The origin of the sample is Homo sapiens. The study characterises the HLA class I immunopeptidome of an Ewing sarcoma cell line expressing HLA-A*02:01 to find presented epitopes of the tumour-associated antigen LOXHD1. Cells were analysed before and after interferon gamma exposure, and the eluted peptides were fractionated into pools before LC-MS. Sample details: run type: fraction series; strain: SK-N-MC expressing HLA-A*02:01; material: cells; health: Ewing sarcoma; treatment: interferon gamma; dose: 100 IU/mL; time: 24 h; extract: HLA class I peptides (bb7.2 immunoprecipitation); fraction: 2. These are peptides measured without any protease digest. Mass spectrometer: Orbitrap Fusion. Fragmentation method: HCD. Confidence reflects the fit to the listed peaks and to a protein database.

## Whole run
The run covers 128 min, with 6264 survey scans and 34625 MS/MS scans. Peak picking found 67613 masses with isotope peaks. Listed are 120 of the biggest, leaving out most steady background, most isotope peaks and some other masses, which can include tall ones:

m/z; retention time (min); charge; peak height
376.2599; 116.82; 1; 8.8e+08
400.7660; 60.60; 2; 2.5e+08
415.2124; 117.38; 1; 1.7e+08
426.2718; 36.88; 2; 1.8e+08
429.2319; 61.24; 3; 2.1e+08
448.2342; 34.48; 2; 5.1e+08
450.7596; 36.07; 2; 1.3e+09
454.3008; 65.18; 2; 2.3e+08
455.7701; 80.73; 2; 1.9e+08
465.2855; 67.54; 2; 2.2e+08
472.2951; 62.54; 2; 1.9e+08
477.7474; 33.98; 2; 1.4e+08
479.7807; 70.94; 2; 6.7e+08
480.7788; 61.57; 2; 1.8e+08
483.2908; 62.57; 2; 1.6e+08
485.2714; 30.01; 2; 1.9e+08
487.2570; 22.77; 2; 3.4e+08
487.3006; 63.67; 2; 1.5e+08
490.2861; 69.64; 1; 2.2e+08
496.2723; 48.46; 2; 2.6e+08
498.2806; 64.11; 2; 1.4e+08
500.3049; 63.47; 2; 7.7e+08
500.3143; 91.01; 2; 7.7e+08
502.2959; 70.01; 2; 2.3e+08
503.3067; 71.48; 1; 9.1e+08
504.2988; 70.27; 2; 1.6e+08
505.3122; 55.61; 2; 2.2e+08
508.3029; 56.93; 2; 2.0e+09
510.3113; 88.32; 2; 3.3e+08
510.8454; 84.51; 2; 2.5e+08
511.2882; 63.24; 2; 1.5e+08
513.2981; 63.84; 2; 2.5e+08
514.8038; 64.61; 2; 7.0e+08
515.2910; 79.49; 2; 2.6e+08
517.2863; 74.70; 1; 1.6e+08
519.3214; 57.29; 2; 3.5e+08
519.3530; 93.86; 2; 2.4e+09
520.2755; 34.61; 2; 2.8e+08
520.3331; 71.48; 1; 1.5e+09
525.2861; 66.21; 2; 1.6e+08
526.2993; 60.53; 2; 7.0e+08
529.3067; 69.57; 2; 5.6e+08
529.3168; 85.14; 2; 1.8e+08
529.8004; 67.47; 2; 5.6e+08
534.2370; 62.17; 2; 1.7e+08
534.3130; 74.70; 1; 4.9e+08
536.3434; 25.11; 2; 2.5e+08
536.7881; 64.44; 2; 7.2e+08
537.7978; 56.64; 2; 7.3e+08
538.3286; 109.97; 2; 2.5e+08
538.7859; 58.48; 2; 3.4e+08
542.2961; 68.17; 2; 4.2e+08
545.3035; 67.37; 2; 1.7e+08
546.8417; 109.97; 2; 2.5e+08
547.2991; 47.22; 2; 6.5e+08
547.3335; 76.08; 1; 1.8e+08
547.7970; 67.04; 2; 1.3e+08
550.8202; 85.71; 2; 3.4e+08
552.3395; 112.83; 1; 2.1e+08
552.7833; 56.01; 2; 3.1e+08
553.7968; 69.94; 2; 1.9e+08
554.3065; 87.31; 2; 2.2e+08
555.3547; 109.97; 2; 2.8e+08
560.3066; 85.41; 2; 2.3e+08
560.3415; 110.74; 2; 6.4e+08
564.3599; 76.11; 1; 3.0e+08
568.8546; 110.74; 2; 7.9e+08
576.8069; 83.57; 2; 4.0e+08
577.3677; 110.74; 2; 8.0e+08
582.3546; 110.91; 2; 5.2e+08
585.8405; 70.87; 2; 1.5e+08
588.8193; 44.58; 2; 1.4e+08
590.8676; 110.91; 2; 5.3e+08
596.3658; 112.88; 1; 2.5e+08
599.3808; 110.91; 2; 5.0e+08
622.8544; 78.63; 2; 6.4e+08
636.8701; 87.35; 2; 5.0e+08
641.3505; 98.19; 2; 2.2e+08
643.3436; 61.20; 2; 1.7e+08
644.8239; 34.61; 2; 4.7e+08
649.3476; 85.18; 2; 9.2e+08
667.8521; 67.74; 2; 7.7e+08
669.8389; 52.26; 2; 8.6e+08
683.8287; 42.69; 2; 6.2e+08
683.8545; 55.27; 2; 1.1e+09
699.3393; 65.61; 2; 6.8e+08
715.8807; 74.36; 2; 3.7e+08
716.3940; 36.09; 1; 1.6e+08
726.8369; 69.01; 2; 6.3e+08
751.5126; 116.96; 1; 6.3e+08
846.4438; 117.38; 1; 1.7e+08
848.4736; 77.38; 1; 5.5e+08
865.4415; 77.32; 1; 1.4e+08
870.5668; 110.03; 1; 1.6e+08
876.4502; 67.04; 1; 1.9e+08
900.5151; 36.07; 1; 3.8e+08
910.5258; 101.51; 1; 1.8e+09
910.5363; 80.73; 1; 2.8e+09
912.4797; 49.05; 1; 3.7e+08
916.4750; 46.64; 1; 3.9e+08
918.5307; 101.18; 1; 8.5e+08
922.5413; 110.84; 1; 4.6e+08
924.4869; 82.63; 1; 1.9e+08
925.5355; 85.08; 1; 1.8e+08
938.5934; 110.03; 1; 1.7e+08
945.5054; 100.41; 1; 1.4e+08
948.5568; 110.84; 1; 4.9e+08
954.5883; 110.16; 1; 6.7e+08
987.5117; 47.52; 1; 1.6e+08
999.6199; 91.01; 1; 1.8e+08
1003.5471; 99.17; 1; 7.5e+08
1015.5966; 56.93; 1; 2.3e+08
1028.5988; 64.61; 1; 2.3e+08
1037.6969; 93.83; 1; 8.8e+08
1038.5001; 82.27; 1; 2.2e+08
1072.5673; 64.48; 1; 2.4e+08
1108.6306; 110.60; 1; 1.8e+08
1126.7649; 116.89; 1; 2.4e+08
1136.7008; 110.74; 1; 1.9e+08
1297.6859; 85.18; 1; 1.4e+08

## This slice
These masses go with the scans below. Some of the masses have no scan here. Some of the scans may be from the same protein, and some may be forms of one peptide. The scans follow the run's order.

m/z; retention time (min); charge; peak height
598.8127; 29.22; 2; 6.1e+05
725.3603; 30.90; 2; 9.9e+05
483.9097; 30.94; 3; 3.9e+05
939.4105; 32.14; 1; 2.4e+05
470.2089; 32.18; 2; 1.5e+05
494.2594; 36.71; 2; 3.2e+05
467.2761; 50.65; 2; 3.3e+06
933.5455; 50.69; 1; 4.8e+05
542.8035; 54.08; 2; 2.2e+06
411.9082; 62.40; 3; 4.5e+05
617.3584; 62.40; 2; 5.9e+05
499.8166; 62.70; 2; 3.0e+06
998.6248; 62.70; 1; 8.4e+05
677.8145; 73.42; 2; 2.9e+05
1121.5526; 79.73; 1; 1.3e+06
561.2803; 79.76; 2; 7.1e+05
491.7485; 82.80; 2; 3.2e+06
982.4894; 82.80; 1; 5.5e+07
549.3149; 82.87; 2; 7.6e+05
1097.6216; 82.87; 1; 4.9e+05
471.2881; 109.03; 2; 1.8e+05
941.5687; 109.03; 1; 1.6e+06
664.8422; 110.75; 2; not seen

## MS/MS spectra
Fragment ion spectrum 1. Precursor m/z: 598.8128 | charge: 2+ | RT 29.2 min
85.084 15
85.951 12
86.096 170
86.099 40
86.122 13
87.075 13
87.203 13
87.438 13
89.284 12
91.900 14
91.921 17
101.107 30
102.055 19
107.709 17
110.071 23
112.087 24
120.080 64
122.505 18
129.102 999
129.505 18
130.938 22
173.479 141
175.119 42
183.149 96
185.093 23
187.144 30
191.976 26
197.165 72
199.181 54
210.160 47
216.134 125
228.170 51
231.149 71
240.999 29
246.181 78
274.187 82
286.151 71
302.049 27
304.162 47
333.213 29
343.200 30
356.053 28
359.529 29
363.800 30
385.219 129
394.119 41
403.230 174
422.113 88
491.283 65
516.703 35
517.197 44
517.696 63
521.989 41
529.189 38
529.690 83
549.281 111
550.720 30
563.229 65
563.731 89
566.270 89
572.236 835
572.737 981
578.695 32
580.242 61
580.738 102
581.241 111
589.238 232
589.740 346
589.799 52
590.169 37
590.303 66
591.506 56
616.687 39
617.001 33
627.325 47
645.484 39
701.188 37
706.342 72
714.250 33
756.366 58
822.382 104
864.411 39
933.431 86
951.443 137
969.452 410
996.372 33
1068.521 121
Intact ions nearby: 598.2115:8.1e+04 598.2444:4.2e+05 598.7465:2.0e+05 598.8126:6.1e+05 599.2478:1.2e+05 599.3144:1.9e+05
What each peak is: {"a1": 101.107, "E immonium": 102.055, "F immonium": 120.080, "b2-H2O": 210.160, "b2": 228.170, "y2": 246.181, "y3": 333.213, "y5": 491.283, "precursor-NH3++": 590.303, "b6": 706.342, "y8": 822.382, "b8": 864.411, "b9-H2O": 933.431, "b9": 951.443, "y9": 969.452, "y10": 1068.521}
Suggested sequence: KVFSEDGTSKV [0.99]
Source protein: Growth factor receptor-bound protein 10 (GRB10, Q13322)

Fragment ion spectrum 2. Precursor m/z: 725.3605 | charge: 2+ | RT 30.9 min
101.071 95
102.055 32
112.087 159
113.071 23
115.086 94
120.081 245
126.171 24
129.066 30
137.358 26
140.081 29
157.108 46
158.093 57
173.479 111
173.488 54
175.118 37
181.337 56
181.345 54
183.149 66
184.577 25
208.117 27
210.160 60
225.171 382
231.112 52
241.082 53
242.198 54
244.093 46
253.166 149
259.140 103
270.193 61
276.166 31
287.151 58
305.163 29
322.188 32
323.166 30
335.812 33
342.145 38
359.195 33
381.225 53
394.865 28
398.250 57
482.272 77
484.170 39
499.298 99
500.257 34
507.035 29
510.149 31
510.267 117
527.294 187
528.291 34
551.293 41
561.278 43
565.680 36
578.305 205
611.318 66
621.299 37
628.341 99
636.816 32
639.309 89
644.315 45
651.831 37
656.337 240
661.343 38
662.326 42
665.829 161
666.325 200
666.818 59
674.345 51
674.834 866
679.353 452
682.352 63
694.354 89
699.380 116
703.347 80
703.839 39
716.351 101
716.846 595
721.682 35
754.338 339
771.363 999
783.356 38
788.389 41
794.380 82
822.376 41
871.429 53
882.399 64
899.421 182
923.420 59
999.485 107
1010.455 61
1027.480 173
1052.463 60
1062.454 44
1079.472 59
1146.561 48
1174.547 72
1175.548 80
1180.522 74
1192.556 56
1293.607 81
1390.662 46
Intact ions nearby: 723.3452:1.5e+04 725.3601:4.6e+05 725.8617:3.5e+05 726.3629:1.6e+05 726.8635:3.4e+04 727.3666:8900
What each peak is: {"Q immonium": 101.071, "y1-H2O": 102.055, "R-NH3 immonium": 112.087, "F immonium": 120.081, "a2": 242.198, "internal-DQ": 244.093, "b2-NH3": 253.166, "y2-NH3": 259.140, "b2": 270.193, "y2": 276.166, "b3-NH3": 381.225, "b3": 398.250, "a4": 499.298, "b4-NH3": 510.267, "b4": 527.294, "y4": 551.293, "a5": 628.341, "b5-NH3": 639.309, "b5": 656.337, "y5-H2O": 661.343, "y5-NH3": 662.326, "b10++": 665.829, "b10++ isotope": 666.325, "y5": 679.353, "precursor-H2O++": 716.351, "precursor-NH3++": 716.846, "b6-NH3": 754.338, "b6": 771.363, "y6": 794.380, "a7": 871.429, "b7-NH3": 882.399, "b7": 899.421, "y7": 923.420, "a8": 999.485, "b8-NH3": 1010.455, "b8": 1027.480, "y8": 1052.463, "a9": 1146.561, "b9": 1174.547, "b9 isotope": 1175.548, "y9": 1180.522, "y10": 1293.607}
Suggested sequence: RLQEEDQQFRT [0.99]
Source protein: Growth factor receptor-bound protein 10 (GRB10, Q13322)

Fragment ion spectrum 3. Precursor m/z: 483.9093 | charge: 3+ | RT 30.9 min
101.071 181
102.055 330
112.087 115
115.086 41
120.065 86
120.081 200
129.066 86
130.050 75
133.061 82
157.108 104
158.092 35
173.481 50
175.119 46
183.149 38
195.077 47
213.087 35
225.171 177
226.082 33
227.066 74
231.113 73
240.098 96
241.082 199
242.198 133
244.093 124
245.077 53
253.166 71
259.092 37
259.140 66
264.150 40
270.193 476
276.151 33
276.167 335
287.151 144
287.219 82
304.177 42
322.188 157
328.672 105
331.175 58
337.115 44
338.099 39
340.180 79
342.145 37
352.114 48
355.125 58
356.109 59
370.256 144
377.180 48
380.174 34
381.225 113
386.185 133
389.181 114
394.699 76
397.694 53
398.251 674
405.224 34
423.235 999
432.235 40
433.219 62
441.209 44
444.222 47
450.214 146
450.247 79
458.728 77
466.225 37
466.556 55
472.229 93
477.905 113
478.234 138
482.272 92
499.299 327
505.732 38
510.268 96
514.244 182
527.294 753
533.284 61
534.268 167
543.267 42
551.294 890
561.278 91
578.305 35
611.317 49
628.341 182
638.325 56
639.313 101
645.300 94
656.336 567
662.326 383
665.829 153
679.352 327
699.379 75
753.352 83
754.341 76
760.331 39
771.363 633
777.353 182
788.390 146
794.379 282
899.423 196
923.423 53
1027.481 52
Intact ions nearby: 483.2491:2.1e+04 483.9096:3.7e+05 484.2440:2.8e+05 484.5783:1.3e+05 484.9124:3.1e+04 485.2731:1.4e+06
Same neutral mass as scan 2, in a different charge state and at about the same time. Shared peaks include that scan's b7, b8, b10++, y2, y4, y5, y6 and y7.
What each peak is: {"Q immonium": 101.071, "y1-H2O": 102.055, "R-NH3 immonium": 112.087, "y1": 120.065, "F immonium": 120.081, "internal-ED-H2O": 227.066, "internal-EE-H2O": 241.082, "a2": 242.198, "internal-DQ": 244.093, "internal-ED": 245.077, "b2-NH3": 253.166, "internal-EE": 259.092, "y2-NH3": 259.140, "b4++": 264.150, "b2": 270.193, "y4++": 276.151, "y2": 276.167, "internal-FR": 304.177, "b5++": 328.672, "y5-H2O++": 331.175, "y5++": 340.180, "a3": 370.256, "b6-H2O++": 377.180, "b3-NH3": 381.225, "b6++": 386.185, "y6-NH3++": 389.181, "y6++": 397.694, "b3": 398.251, "y3-H2O": 405.224, "y3": 423.235, "internal-QFR": 432.235, "b7-H2O++": 441.209, "b7++": 450.214, "precursor-H2O+++": 477.905, "precursor-NH3+++": 478.234, "a4": 499.299, "b8-NH3++": 505.732, "b4-NH3": 510.268, "b8++": 514.244, "b4": 527.294, "y4-H2O": 533.284, "y4-NH3": 534.268, "y4": 551.294, "a5": 628.341, "b5-H2O": 638.325, "b5-NH3": 639.313, "b5": 656.336, "y5-NH3": 662.326, "b10++": 665.829, "y5": 679.352, "b6-H2O": 753.352, "b6-NH3": 754.341, "b6": 771.363, "y6-NH3": 777.353, "y6": 794.379, "b7": 899.423, "y7": 923.423, "b8": 1027.481}
Suggested sequence: RLQEEDQQFRT [0.99]
Source protein: Growth factor receptor-bound protein 10 (GRB10, Q13322)

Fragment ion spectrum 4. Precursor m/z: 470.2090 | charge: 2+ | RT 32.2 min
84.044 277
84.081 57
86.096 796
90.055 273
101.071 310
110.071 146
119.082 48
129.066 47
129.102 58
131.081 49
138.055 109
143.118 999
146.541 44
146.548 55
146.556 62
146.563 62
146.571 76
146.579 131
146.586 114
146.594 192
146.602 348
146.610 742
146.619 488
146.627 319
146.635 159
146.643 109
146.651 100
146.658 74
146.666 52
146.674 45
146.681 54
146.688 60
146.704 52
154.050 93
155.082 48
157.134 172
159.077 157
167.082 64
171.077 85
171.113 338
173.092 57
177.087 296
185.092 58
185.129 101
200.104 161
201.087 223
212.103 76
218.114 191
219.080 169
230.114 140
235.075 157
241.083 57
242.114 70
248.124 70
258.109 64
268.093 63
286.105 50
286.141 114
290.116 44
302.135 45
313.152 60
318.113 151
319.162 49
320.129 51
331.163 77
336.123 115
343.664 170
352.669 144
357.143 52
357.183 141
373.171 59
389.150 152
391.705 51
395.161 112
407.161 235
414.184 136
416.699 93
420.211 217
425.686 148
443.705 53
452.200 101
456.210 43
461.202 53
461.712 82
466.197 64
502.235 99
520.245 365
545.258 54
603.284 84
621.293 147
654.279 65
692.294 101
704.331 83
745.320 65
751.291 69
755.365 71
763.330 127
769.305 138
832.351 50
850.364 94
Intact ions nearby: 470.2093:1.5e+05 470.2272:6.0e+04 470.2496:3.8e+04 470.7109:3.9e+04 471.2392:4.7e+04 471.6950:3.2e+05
What each peak is: {"L/I immonium": 86.096, "y1": 90.055, "a2": 143.118, "y2-H2O": 159.077, "b2": 171.113, "y2": 177.087, "y3-H2O": 230.114, "y3": 248.124, "b3": 286.141, "internal-AM(ox)A": 290.116, "internal-TAM(ox)": 320.129, "y4-CH4SO": 331.163, "b4": 373.171, "y4": 395.161, "b5-H2O": 456.210, "precursor-H2O++": 461.202, "y5": 466.197, "b6": 545.258, "y7": 654.279, "b7": 692.294, "b8-H2O": 745.320, "y8-H2O": 751.291, "b8": 763.330, "y8": 769.305, "b9-H2O": 832.351, "b9": 850.364}
Suggested sequence: GLDSTAM(ox)ASA [0.99]
Source protein: T-box transcription factor TBX3 (TBX3, O15119)
Probably co-isolated: SM(ox)TAITTQA, 2+, precursor 470.23. Ions: y2 218.114, b2 235.075, y3 319.162, b3 336.123, b4 407.161, y4 420.211, b5 520.245, b6 621.293

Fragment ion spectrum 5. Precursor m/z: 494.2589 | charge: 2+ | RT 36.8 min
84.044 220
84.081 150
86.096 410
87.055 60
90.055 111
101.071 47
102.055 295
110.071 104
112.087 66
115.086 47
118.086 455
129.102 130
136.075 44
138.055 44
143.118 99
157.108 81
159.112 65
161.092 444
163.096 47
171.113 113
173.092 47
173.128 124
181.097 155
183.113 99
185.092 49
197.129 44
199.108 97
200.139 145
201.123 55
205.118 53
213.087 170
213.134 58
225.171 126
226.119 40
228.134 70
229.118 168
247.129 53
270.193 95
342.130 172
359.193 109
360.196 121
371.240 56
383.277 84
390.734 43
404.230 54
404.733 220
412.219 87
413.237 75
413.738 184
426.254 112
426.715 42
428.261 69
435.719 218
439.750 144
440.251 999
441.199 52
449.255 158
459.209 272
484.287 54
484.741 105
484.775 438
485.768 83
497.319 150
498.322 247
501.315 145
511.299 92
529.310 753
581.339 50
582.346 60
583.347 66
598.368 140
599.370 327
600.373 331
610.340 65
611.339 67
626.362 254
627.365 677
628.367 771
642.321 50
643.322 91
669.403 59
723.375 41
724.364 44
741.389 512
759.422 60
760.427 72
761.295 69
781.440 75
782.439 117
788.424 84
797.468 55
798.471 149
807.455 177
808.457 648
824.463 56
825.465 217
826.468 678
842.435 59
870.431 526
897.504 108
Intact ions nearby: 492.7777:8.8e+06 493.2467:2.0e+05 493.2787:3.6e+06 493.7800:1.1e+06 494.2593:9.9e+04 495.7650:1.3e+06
What each peak is: {"E-H2O immonium": 84.044, "L/I immonium": 86.096, "E immonium": 102.055, "R-NH3 immonium": 112.087, "y1": 118.086, "y2-H2O": 229.118, "y2": 247.129, "internal-PDE": 342.130, "b3": 371.240, "b8-H2O++": 426.715, "b4": 428.261, "b8++": 435.719, "y4-H2O": 441.199, "y4": 459.209, "a5": 501.315, "b5-H2O": 511.299, "b5": 529.310, "a6": 598.368, "b6": 626.362, "b7-H2O": 723.375, "b7-NH3": 724.364, "b7": 741.389, "a8": 842.435, "b8": 870.431}
Suggested sequence: RTLGTPDEV [0.99]
Source protein: Cyclin-dependent kinase 2 (CDK2, P24941)
Probably co-isolated: RIINEPTAA, 2+, precursor 492.78. Ions: y1 90.055, y2 161.092, b2 270.193, y4 359.193, b3 383.277, b4 497.319, b7 824.463

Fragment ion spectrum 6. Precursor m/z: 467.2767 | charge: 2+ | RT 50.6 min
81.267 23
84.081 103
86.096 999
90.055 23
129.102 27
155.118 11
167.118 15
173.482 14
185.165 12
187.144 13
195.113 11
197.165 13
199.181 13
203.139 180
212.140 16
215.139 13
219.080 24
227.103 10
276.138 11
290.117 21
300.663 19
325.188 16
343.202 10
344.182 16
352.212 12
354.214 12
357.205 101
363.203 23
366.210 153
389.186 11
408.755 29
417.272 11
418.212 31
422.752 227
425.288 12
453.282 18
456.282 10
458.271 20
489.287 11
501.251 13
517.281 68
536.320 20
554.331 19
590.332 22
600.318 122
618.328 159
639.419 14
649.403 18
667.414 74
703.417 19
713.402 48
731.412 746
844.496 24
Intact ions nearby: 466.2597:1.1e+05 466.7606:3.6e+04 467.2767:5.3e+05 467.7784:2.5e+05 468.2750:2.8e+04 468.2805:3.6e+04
What each peak is: {"K-NH3 immonium": 84.081, "L/I immonium": 86.096, "y1": 90.055, "internal-TL-CO": 187.144, "y2": 203.139, "b2-CH4SO": 212.140, "internal-TL": 215.139, "internal-M(ox)A": 219.080, "b2": 276.138, "internal-M(ox)AA": 290.117, "b6-H2O++": 300.663, "b4-CH4SO": 354.214, "b7-H2O++": 357.205, "b7++": 366.210, "internal-M(ox)AAV": 389.186, "y4": 417.272, "b4": 418.212, "b8++": 422.752, "b5-CH4SO": 453.282, "precursor-H2O++": 458.271, "a5": 489.287, "b5": 517.281, "b6-CH4SO": 554.331, "a6": 590.332, "b6-H2O": 600.318, "b6": 618.328, "b7-CH4SO": 667.414, "a7": 703.417, "b7-H2O": 713.402, "b7": 731.412, "b8": 844.496}
Suggested sequence: KM(ox)AAVTLLA [0.99]
Source protein: Heme A synthase COX15 (COX15, Q7KZN9)

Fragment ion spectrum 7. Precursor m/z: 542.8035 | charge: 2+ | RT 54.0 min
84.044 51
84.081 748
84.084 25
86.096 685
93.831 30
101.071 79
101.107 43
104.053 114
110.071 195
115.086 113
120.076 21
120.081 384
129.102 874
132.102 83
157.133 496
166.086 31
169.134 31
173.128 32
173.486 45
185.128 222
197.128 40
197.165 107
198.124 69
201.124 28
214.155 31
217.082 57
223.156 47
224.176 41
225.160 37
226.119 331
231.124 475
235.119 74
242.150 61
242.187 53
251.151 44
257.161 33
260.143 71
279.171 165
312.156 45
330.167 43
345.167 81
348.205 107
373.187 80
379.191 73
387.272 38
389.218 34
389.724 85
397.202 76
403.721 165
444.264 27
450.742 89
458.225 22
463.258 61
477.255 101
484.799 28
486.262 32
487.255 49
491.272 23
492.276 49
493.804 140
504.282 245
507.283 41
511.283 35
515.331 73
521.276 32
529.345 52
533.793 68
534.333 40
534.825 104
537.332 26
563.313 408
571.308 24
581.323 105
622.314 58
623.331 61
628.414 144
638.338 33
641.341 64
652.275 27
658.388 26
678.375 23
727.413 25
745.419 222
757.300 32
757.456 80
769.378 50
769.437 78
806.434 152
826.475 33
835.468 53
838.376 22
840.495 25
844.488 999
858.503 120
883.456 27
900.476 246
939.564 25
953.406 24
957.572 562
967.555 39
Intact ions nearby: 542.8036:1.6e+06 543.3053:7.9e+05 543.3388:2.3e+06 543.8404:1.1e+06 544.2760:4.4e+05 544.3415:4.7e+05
What each peak is: {"Q-NH3 immonium": 84.044, "K-NH3 immonium": 84.081, "L/I immonium": 86.096, "Q immonium": 101.071, "K immonium": 101.107, "M immonium": 104.053, "H immonium": 110.071, "F immonium": 120.081, "y1": 132.102, "a2": 157.133, "b2": 185.128, "y2": 279.171, "internal-PQF": 373.187, "y3-H2O": 389.218, "internal-MKH": 397.202, "b7++": 403.721, "b4": 444.264, "y7++": 450.742, "b8++": 477.255, "y4-NH3": 487.255, "internal-KHPQ": 491.272, "y4": 504.282, "y8++": 507.283, "precursor-H2O++": 533.793, "b5-H2O": 563.313, "b5": 581.323, "y5": 641.341, "b6": 678.375, "y6": 769.437, "b7": 806.434, "y7-NH3": 883.456, "y7": 900.476}
Suggested sequence: ALMKHPQFL [0.99]
Source protein: Lathosterol oxidase (SC5D, O75845)

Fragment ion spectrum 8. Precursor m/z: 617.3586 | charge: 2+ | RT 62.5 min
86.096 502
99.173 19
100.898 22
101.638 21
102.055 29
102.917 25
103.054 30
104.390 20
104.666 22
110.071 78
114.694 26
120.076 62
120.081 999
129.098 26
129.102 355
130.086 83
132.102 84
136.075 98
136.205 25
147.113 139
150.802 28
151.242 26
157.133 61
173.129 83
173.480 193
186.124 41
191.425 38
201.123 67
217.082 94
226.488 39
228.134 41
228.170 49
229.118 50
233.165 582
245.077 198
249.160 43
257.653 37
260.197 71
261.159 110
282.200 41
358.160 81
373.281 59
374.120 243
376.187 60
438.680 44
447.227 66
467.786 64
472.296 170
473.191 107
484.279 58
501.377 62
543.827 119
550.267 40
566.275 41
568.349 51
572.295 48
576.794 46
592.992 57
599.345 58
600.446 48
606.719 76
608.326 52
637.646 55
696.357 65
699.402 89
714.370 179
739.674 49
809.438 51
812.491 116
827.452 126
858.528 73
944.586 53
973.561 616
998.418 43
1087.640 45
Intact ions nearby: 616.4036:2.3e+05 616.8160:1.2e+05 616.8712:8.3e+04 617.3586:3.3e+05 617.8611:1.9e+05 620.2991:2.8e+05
What each peak is: {"L/I immonium": 86.096, "E immonium": 102.055, "F immonium": 120.081, "y1-H2O": 129.102, "y1-NH3": 130.086, "y1": 147.113, "internal-LD-CO": 201.123, "internal-DE-CO": 217.082, "internal-VK": 228.170, "internal-LD": 229.118, "a2": 233.165, "internal-DE": 245.077, "y2": 260.197, "b2": 261.159, "internal-LDE": 358.160, "y3": 373.281, "internal-DEE": 374.120, "b3": 376.187, "internal-DEEV": 473.191, "y4": 501.377, "y9++": 543.827, "y5": 600.446, "y7": 858.528, "y8": 973.561}
Suggested sequence: FLDEEVKLIK [0.99]
Source protein: Ferritin light chain (FTL, P02792)

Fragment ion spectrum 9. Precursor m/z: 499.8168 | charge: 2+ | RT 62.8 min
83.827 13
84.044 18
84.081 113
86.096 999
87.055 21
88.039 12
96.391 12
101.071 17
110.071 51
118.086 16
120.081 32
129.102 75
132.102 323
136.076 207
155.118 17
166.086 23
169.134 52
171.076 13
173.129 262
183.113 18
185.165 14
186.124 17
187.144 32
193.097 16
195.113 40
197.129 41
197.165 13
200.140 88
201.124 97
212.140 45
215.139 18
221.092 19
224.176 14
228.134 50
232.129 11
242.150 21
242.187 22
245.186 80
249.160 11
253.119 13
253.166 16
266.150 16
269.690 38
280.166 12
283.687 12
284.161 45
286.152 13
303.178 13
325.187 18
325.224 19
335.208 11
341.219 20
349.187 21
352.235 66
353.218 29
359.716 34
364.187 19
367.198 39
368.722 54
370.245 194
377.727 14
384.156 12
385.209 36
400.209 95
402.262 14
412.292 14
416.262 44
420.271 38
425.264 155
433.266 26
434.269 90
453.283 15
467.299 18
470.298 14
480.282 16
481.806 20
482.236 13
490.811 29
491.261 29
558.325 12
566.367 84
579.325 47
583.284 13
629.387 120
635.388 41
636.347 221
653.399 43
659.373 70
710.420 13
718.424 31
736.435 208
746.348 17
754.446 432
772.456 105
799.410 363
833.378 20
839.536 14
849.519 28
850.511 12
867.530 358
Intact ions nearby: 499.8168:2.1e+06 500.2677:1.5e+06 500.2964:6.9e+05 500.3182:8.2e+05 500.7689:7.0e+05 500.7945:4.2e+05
What each peak is: {"Q-NH3 immonium": 84.044, "K-NH3 immonium": 84.081, "L/I immonium": 86.096, "Q immonium": 101.071, "y1": 132.102, "internal-PV-CO": 169.134, "internal-TI-CO": 187.144, "internal-PV": 197.129, "internal-TI": 215.139, "b2-H2O": 224.176, "internal-LQ": 242.150, "b2": 242.187, "y2": 245.186, "internal-PVS-H2O": 266.150, "b5++": 283.687, "internal-PVS": 284.161, "internal-QPV": 325.187, "b3-H2O": 352.235, "b3-NH3": 353.218, "b7-H2O++": 368.722, "b3": 370.245, "b7++": 377.727, "internal-PVST": 385.209, "b8-H2O++": 425.264, "y4": 433.266, "b8++": 434.269, "b4": 467.299, "precursor-H2O++": 490.811, "b5": 566.367, "y6": 629.387, "b6-H2O": 635.388, "b6": 653.399, "b7-H2O": 736.435, "b7": 754.446, "a8": 839.536, "b8-H2O": 849.519, "b8-NH3": 850.511, "b8": 867.530}
Suggested sequence: KLQPVSTIL [0.99]
Source protein: Probable helicase with zinc finger domain (HELZ, P42694)
Probably co-isolated: SLYGYLRGA, 2+, precursor 500.27. Ions: b2 201.124, y3 303.178, b3 364.187, y4 416.262, y5 579.325, y6 636.347, y7 799.410

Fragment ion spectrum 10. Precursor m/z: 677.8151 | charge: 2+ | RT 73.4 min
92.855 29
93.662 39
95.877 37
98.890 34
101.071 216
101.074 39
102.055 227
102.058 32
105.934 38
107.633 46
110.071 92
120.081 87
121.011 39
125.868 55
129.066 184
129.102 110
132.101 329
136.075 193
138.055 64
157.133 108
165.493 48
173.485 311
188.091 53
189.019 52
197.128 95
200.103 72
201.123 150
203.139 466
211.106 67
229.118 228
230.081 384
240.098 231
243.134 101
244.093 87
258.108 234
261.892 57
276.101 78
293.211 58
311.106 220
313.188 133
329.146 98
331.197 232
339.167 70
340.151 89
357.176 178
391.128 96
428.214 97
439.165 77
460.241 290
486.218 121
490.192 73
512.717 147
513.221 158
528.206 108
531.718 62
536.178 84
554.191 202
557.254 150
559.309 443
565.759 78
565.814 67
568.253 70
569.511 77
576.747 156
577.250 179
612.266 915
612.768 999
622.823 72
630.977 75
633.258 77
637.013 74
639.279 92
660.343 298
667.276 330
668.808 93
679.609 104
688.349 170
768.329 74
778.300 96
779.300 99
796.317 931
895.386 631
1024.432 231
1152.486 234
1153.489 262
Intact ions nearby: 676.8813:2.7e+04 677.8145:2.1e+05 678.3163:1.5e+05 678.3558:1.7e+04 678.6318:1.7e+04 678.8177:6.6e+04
What each peak is: {"Q immonium": 101.071, "E immonium": 102.055, "y1": 132.101, "Y immonium": 136.075, "y2": 203.139, "b2": 311.106, "y3-H2O": 313.188, "internal-EQA": 329.146, "y3": 331.197, "internal-QDL": 357.176, "internal-M(ox)QD": 391.128, "internal-VEQA": 428.214, "b3": 439.165, "y4": 460.241, "internal-QDLE": 486.218, "b4-CH4SO": 490.192, "b4-H2O": 536.178, "b4": 554.191, "y5": 559.309, "a5": 639.279, "b5": 667.276, "precursor-H2O++": 668.808, "y6": 688.349, "b6-H2O": 778.300, "b6": 796.317, "b7": 895.386, "b8": 1024.432, "b9": 1152.486, "b9 isotope": 1153.489}
Suggested sequence: YM(ox)QDLEVEQAL [0.99]
Source protein: Interferon regulatory factor 1 (IRF1, P10914)

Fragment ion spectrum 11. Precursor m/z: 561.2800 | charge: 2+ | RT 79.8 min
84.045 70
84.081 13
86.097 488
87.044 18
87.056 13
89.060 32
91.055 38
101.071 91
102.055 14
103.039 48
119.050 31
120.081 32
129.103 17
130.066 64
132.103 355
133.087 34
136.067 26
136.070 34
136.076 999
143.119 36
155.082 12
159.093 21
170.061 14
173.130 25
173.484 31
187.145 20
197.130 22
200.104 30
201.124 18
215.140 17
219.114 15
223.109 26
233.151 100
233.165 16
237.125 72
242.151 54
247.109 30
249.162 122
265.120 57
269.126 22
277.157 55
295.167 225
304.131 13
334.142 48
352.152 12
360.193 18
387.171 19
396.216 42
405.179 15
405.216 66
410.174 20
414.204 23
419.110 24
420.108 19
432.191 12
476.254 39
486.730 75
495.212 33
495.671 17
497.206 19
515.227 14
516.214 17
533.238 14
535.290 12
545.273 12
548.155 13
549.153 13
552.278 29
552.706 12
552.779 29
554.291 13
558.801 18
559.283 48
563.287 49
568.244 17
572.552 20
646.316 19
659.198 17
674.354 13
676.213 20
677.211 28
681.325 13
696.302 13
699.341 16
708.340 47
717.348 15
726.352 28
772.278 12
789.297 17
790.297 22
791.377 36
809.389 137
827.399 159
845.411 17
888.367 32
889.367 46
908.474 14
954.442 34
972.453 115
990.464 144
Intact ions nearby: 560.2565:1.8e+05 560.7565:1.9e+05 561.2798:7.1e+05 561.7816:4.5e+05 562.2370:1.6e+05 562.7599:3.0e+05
What each peak is: {"Q-NH3 immonium": 84.045, "L/I immonium": 86.097, "Q immonium": 101.071, "y1": 132.103, "Y immonium": 136.076, "internal-QA": 200.104, "internal-YT-CO": 237.125, "internal-LQ": 242.151, "internal-YT-H2O": 247.109, "a2": 249.162, "internal-YT": 265.120, "b2": 277.157, "y2": 295.167, "internal-SYT-H2O": 334.142, "internal-SYT": 352.152, "y3": 396.216, "b3": 405.216, "b4": 476.254, "a5": 535.290, "b5-H2O": 545.273, "precursor-H2O++": 552.278, "precursor-H2O++ isotope": 552.779, "y4": 559.283, "b5": 563.287, "y5": 646.316, "y6-H2O": 699.341, "b6-H2O": 708.340, "y6": 717.348, "b6": 726.352, "b7-H2O": 809.389, "b7": 827.399, "y7": 845.411, "b8-H2O": 972.453, "b8": 990.464}
Suggested sequence: YLQASYTYL [0.99]
Source protein: Ferritin light chain (FTL, P02792)

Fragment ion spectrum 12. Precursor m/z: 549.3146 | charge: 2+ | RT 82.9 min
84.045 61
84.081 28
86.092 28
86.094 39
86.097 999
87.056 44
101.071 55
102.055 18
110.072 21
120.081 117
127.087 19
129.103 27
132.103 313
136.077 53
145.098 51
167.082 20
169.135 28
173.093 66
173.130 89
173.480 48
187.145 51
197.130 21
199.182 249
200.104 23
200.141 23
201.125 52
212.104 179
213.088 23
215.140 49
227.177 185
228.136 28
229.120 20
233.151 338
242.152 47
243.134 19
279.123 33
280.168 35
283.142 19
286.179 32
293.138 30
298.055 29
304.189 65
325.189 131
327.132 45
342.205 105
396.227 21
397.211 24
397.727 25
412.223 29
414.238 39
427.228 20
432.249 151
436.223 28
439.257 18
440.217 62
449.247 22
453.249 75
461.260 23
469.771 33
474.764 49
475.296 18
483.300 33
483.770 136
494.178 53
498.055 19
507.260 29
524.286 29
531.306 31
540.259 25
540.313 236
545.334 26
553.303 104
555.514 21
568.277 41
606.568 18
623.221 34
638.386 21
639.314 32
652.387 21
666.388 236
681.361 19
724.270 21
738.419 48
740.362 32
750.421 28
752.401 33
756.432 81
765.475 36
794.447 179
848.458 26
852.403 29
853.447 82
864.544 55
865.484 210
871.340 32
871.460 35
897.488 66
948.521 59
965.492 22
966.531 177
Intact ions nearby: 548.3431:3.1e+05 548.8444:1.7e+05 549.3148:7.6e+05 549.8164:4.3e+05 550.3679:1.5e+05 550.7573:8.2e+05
What each peak is: {"Q-NH3 immonium": 84.045, "L/I immonium": 86.097, "N immonium": 87.056, "Q immonium": 101.071, "y1": 132.103, "internal-AT-CO": 145.098, "internal-AT": 173.093, "a2": 199.182, "internal-QA": 200.104, "internal-NL-CO": 200.141, "internal-LD-CO": 201.125, "internal-PN": 212.104, "internal-DP": 213.088, "y2-H2O": 215.140, "b2": 227.177, "internal-NL": 228.136, "internal-LD": 229.120, "y2": 233.151, "internal-LQ": 242.152, "y3-H2O": 286.179, "y3": 304.189, "internal-PNL": 325.189, "internal-DPN": 327.132, "b3": 342.205, "y4-H2O": 414.238, "y4": 432.249, "b4": 439.257, "internal-LDPN": 440.217, "internal-PNLQ": 453.249, "internal-PNLQA": 524.286, "precursor-H2O++": 540.313, "y5": 545.334, "b5": 553.303, "b6": 666.388, "y7-H2O": 738.419, "y7": 756.432, "b7": 794.447, "b8-NH3": 848.458, "y8-H2O": 853.447, "b8": 865.484, "y8": 871.460, "b9-H2O": 948.521, "b9": 966.531}
Suggested sequence: ILDPNLQATL [0.99]
Source protein: Neuron navigator 1 (NAV1, Q8NEY1)

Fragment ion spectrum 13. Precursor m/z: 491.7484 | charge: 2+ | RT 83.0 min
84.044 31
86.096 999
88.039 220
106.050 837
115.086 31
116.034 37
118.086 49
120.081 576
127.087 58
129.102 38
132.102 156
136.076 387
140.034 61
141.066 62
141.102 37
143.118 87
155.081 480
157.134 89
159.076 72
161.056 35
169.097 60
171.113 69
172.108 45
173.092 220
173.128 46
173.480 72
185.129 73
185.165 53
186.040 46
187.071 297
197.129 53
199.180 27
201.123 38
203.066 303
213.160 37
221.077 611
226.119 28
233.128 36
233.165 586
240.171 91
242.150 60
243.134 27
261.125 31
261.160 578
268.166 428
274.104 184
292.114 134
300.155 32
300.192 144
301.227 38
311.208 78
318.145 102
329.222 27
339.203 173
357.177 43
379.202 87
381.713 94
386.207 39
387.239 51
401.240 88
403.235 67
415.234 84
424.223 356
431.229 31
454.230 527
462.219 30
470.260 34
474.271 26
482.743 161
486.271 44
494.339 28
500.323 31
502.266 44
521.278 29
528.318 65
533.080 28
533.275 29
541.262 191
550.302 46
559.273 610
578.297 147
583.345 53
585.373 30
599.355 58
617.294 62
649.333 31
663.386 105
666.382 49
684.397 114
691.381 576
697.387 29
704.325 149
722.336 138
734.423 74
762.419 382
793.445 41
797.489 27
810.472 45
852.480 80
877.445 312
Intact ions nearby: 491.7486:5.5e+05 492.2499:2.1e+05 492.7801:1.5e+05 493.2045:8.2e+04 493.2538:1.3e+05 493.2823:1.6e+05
What each peak is: {"L/I immonium": 86.096, "y1-H2O": 88.039, "y1": 106.050, "F immonium": 120.081, "internal-PG-CO": 127.087, "Y immonium": 136.076, "internal-GL-CO": 143.118, "internal-PG": 155.081, "internal-LA-CO": 157.134, "internal-AD-CO": 159.076, "internal-GL": 171.113, "internal-LA": 185.129, "internal-AD": 187.071, "y2-H2O": 203.066, "y2": 221.077, "internal-YP-CO": 233.128, "a2": 233.165, "internal-GLA": 242.150, "internal-YP": 261.125, "b2": 261.160, "internal-PGL": 268.166, "y3-H2O": 274.104, "y3": 292.114, "internal-LAD": 300.155, "internal-YPG": 318.145, "internal-PGLA": 339.203, "internal-GLAD": 357.177, "b3": 424.223, "internal-LYPG": 431.229, "internal-PGLAD": 454.230, "y5": 462.219, "precursor-H2O++": 482.743, "b4": 521.278, "y6-H2O": 541.262, "a5": 550.302, "y6": 559.273, "b5": 578.297, "a6": 663.386, "b6": 691.381, "y7-H2O": 704.325, "y7": 722.336, "a7": 734.423, "b7": 762.419, "b8": 877.445}
Suggested sequence: FLYPGLADS [0.99]
Source protein: Complement C2 (C2, P06681)

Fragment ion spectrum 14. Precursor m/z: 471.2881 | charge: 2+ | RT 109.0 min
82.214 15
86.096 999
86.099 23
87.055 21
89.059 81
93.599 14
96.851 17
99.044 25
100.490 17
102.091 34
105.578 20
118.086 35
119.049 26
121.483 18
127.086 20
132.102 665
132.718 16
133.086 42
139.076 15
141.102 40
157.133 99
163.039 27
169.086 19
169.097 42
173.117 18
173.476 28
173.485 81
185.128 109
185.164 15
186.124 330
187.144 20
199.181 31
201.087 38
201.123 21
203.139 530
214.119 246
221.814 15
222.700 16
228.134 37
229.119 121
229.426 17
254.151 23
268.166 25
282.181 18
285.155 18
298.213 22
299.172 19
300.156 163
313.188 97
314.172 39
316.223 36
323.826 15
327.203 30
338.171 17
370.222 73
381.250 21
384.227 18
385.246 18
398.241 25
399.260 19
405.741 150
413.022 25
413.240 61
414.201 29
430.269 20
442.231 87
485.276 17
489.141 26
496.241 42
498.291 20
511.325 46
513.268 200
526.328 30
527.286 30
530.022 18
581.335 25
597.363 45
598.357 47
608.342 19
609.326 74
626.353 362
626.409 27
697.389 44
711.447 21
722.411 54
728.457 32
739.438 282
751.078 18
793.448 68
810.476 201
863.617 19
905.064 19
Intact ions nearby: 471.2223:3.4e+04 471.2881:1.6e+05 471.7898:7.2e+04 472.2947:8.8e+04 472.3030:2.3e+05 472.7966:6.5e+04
What each peak is: {"L/I immonium": 86.096, "a1": 87.055, "y1": 132.102, "y2-H2O": 185.128, "a2": 186.124, "internal-EA": 201.087, "internal-VE-CO": 201.123, "y2": 203.139, "b2": 214.119, "internal-VE": 229.119, "y3-H2O": 298.213, "internal-VEA": 300.156, "b3": 313.188, "internal-EAL": 314.172, "y3": 316.223, "internal-VEAL": 413.240, "b4": 442.231, "a5": 485.276, "b5-NH3": 496.241, "b5": 513.268, "a6": 598.357, "b6-H2O": 608.342, "b6-NH3": 609.326, "b6": 626.353, "a7": 711.447, "b7-NH3": 722.411, "y7": 728.457, "b7": 739.438, "b8-NH3": 793.448, "b8": 810.476}
Suggested sequence: NVVEALIAL [0.99]
Source protein: Huntingtin-interacting protein K (HYPK, Q9NX55)

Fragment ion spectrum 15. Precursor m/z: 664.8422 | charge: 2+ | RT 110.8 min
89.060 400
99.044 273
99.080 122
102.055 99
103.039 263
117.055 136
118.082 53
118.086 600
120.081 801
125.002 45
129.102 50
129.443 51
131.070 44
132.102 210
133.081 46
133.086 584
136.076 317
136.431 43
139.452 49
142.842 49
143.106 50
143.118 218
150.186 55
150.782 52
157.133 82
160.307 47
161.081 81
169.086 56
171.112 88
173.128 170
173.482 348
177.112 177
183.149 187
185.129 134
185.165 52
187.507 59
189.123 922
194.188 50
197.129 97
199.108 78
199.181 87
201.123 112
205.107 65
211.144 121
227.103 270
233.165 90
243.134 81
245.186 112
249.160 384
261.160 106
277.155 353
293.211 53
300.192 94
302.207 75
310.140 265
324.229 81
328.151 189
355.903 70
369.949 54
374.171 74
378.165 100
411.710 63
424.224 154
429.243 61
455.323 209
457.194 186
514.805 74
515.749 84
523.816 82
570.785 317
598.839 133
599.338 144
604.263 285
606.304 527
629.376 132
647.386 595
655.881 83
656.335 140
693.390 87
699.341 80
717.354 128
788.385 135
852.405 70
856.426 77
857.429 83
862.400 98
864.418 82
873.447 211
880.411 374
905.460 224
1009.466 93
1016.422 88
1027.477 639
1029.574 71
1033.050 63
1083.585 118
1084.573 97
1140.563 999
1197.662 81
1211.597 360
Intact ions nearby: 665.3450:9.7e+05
What each peak is: {"E immonium": 102.055, "y1": 118.086, "F immonium": 120.081, "Y immonium": 136.076, "y2-H2O": 171.112, "y2": 189.123, "a2": 249.160, "b2": 277.155, "y3": 302.207, "internal-PET-H2O": 310.140, "internal-PET": 328.151, "internal-FPE": 374.171, "internal-TEF": 378.165, "b3": 424.224, "internal-PETE": 457.194, "internal-PETEF": 604.263, "precursor-NH3++": 656.335, "b7-H2O": 862.400, "b7": 880.411, "y8": 905.460, "b8-H2O": 1009.466, "b8": 1027.477, "b9": 1140.563, "b10": 1211.597}
Suggested sequence: YLFPETEFIAV [0.99]
Source protein: T-box transcription factor TBX3 (TBX3, O15119)

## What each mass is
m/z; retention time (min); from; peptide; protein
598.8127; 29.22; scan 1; KVFSEDGTSKV; GRB10
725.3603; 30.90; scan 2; RLQEEDQQFRT; GRB10
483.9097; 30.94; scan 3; RLQEEDQQFRT; GRB10
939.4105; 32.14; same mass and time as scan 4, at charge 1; GLDSTAM(ox)ASA; TBX3
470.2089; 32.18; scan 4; GLDSTAM(ox)ASA; TBX3
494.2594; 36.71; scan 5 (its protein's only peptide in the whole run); RTLGTPDEV; CDK2 (rests on one peptide)
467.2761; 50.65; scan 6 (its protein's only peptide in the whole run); KM(ox)AAVTLLA; COX15 (rests on one peptide)
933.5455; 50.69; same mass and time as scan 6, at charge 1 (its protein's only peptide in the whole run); KM(ox)AAVTLLA; COX15 (rests on one peptide)
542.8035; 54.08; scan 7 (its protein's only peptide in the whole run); ALMKHPQFL; SC5D (rests on one peptide)
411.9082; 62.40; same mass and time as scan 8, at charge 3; FLDEEVKLIK; FTL
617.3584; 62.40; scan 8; FLDEEVKLIK; FTL
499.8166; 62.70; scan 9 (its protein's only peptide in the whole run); KLQPVSTIL; HELZ (rests on one peptide)
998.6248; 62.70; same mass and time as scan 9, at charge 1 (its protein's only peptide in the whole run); KLQPVSTIL; HELZ (rests on one peptide)
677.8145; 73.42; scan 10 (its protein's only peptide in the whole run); YM(ox)QDLEVEQAL; IRF1 (rests on one peptide)
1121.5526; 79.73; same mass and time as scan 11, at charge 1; YLQASYTYL; FTL
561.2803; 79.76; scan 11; YLQASYTYL; FTL
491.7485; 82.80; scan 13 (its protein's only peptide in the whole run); FLYPGLADS; C2 (rests on one peptide)
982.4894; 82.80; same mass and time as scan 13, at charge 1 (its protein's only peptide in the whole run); FLYPGLADS; C2 (rests on one peptide)
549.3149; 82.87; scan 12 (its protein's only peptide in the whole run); ILDPNLQATL; NAV1 (rests on one peptide)
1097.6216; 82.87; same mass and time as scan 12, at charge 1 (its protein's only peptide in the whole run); ILDPNLQATL; NAV1 (rests on one peptide)
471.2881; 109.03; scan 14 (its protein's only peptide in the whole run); NVVEALIAL; HYPK (rests on one peptide)
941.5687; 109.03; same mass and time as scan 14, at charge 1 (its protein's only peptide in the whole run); NVVEALIAL; HYPK (rests on one peptide)
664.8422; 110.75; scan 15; YLFPETEFIAV; TBX3

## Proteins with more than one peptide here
- Scans 1, 2 and 3: 2 peptides of Growth factor receptor-bound protein 10 (GRB10, Q13322). These scans cover residues 122-132 and 171-181 of its 594 residues.
- Scans 4 and 15: 2 peptides of T-box transcription factor TBX3 (TBX3, O15119). These scans cover residues 271-281 and 555-564 of its 743 residues.
- Scans 8 and 11: 2 peptides of Ferritin light chain (FTL, P02792). These scans cover residues 24-32 and 134-143 of its 175 residues.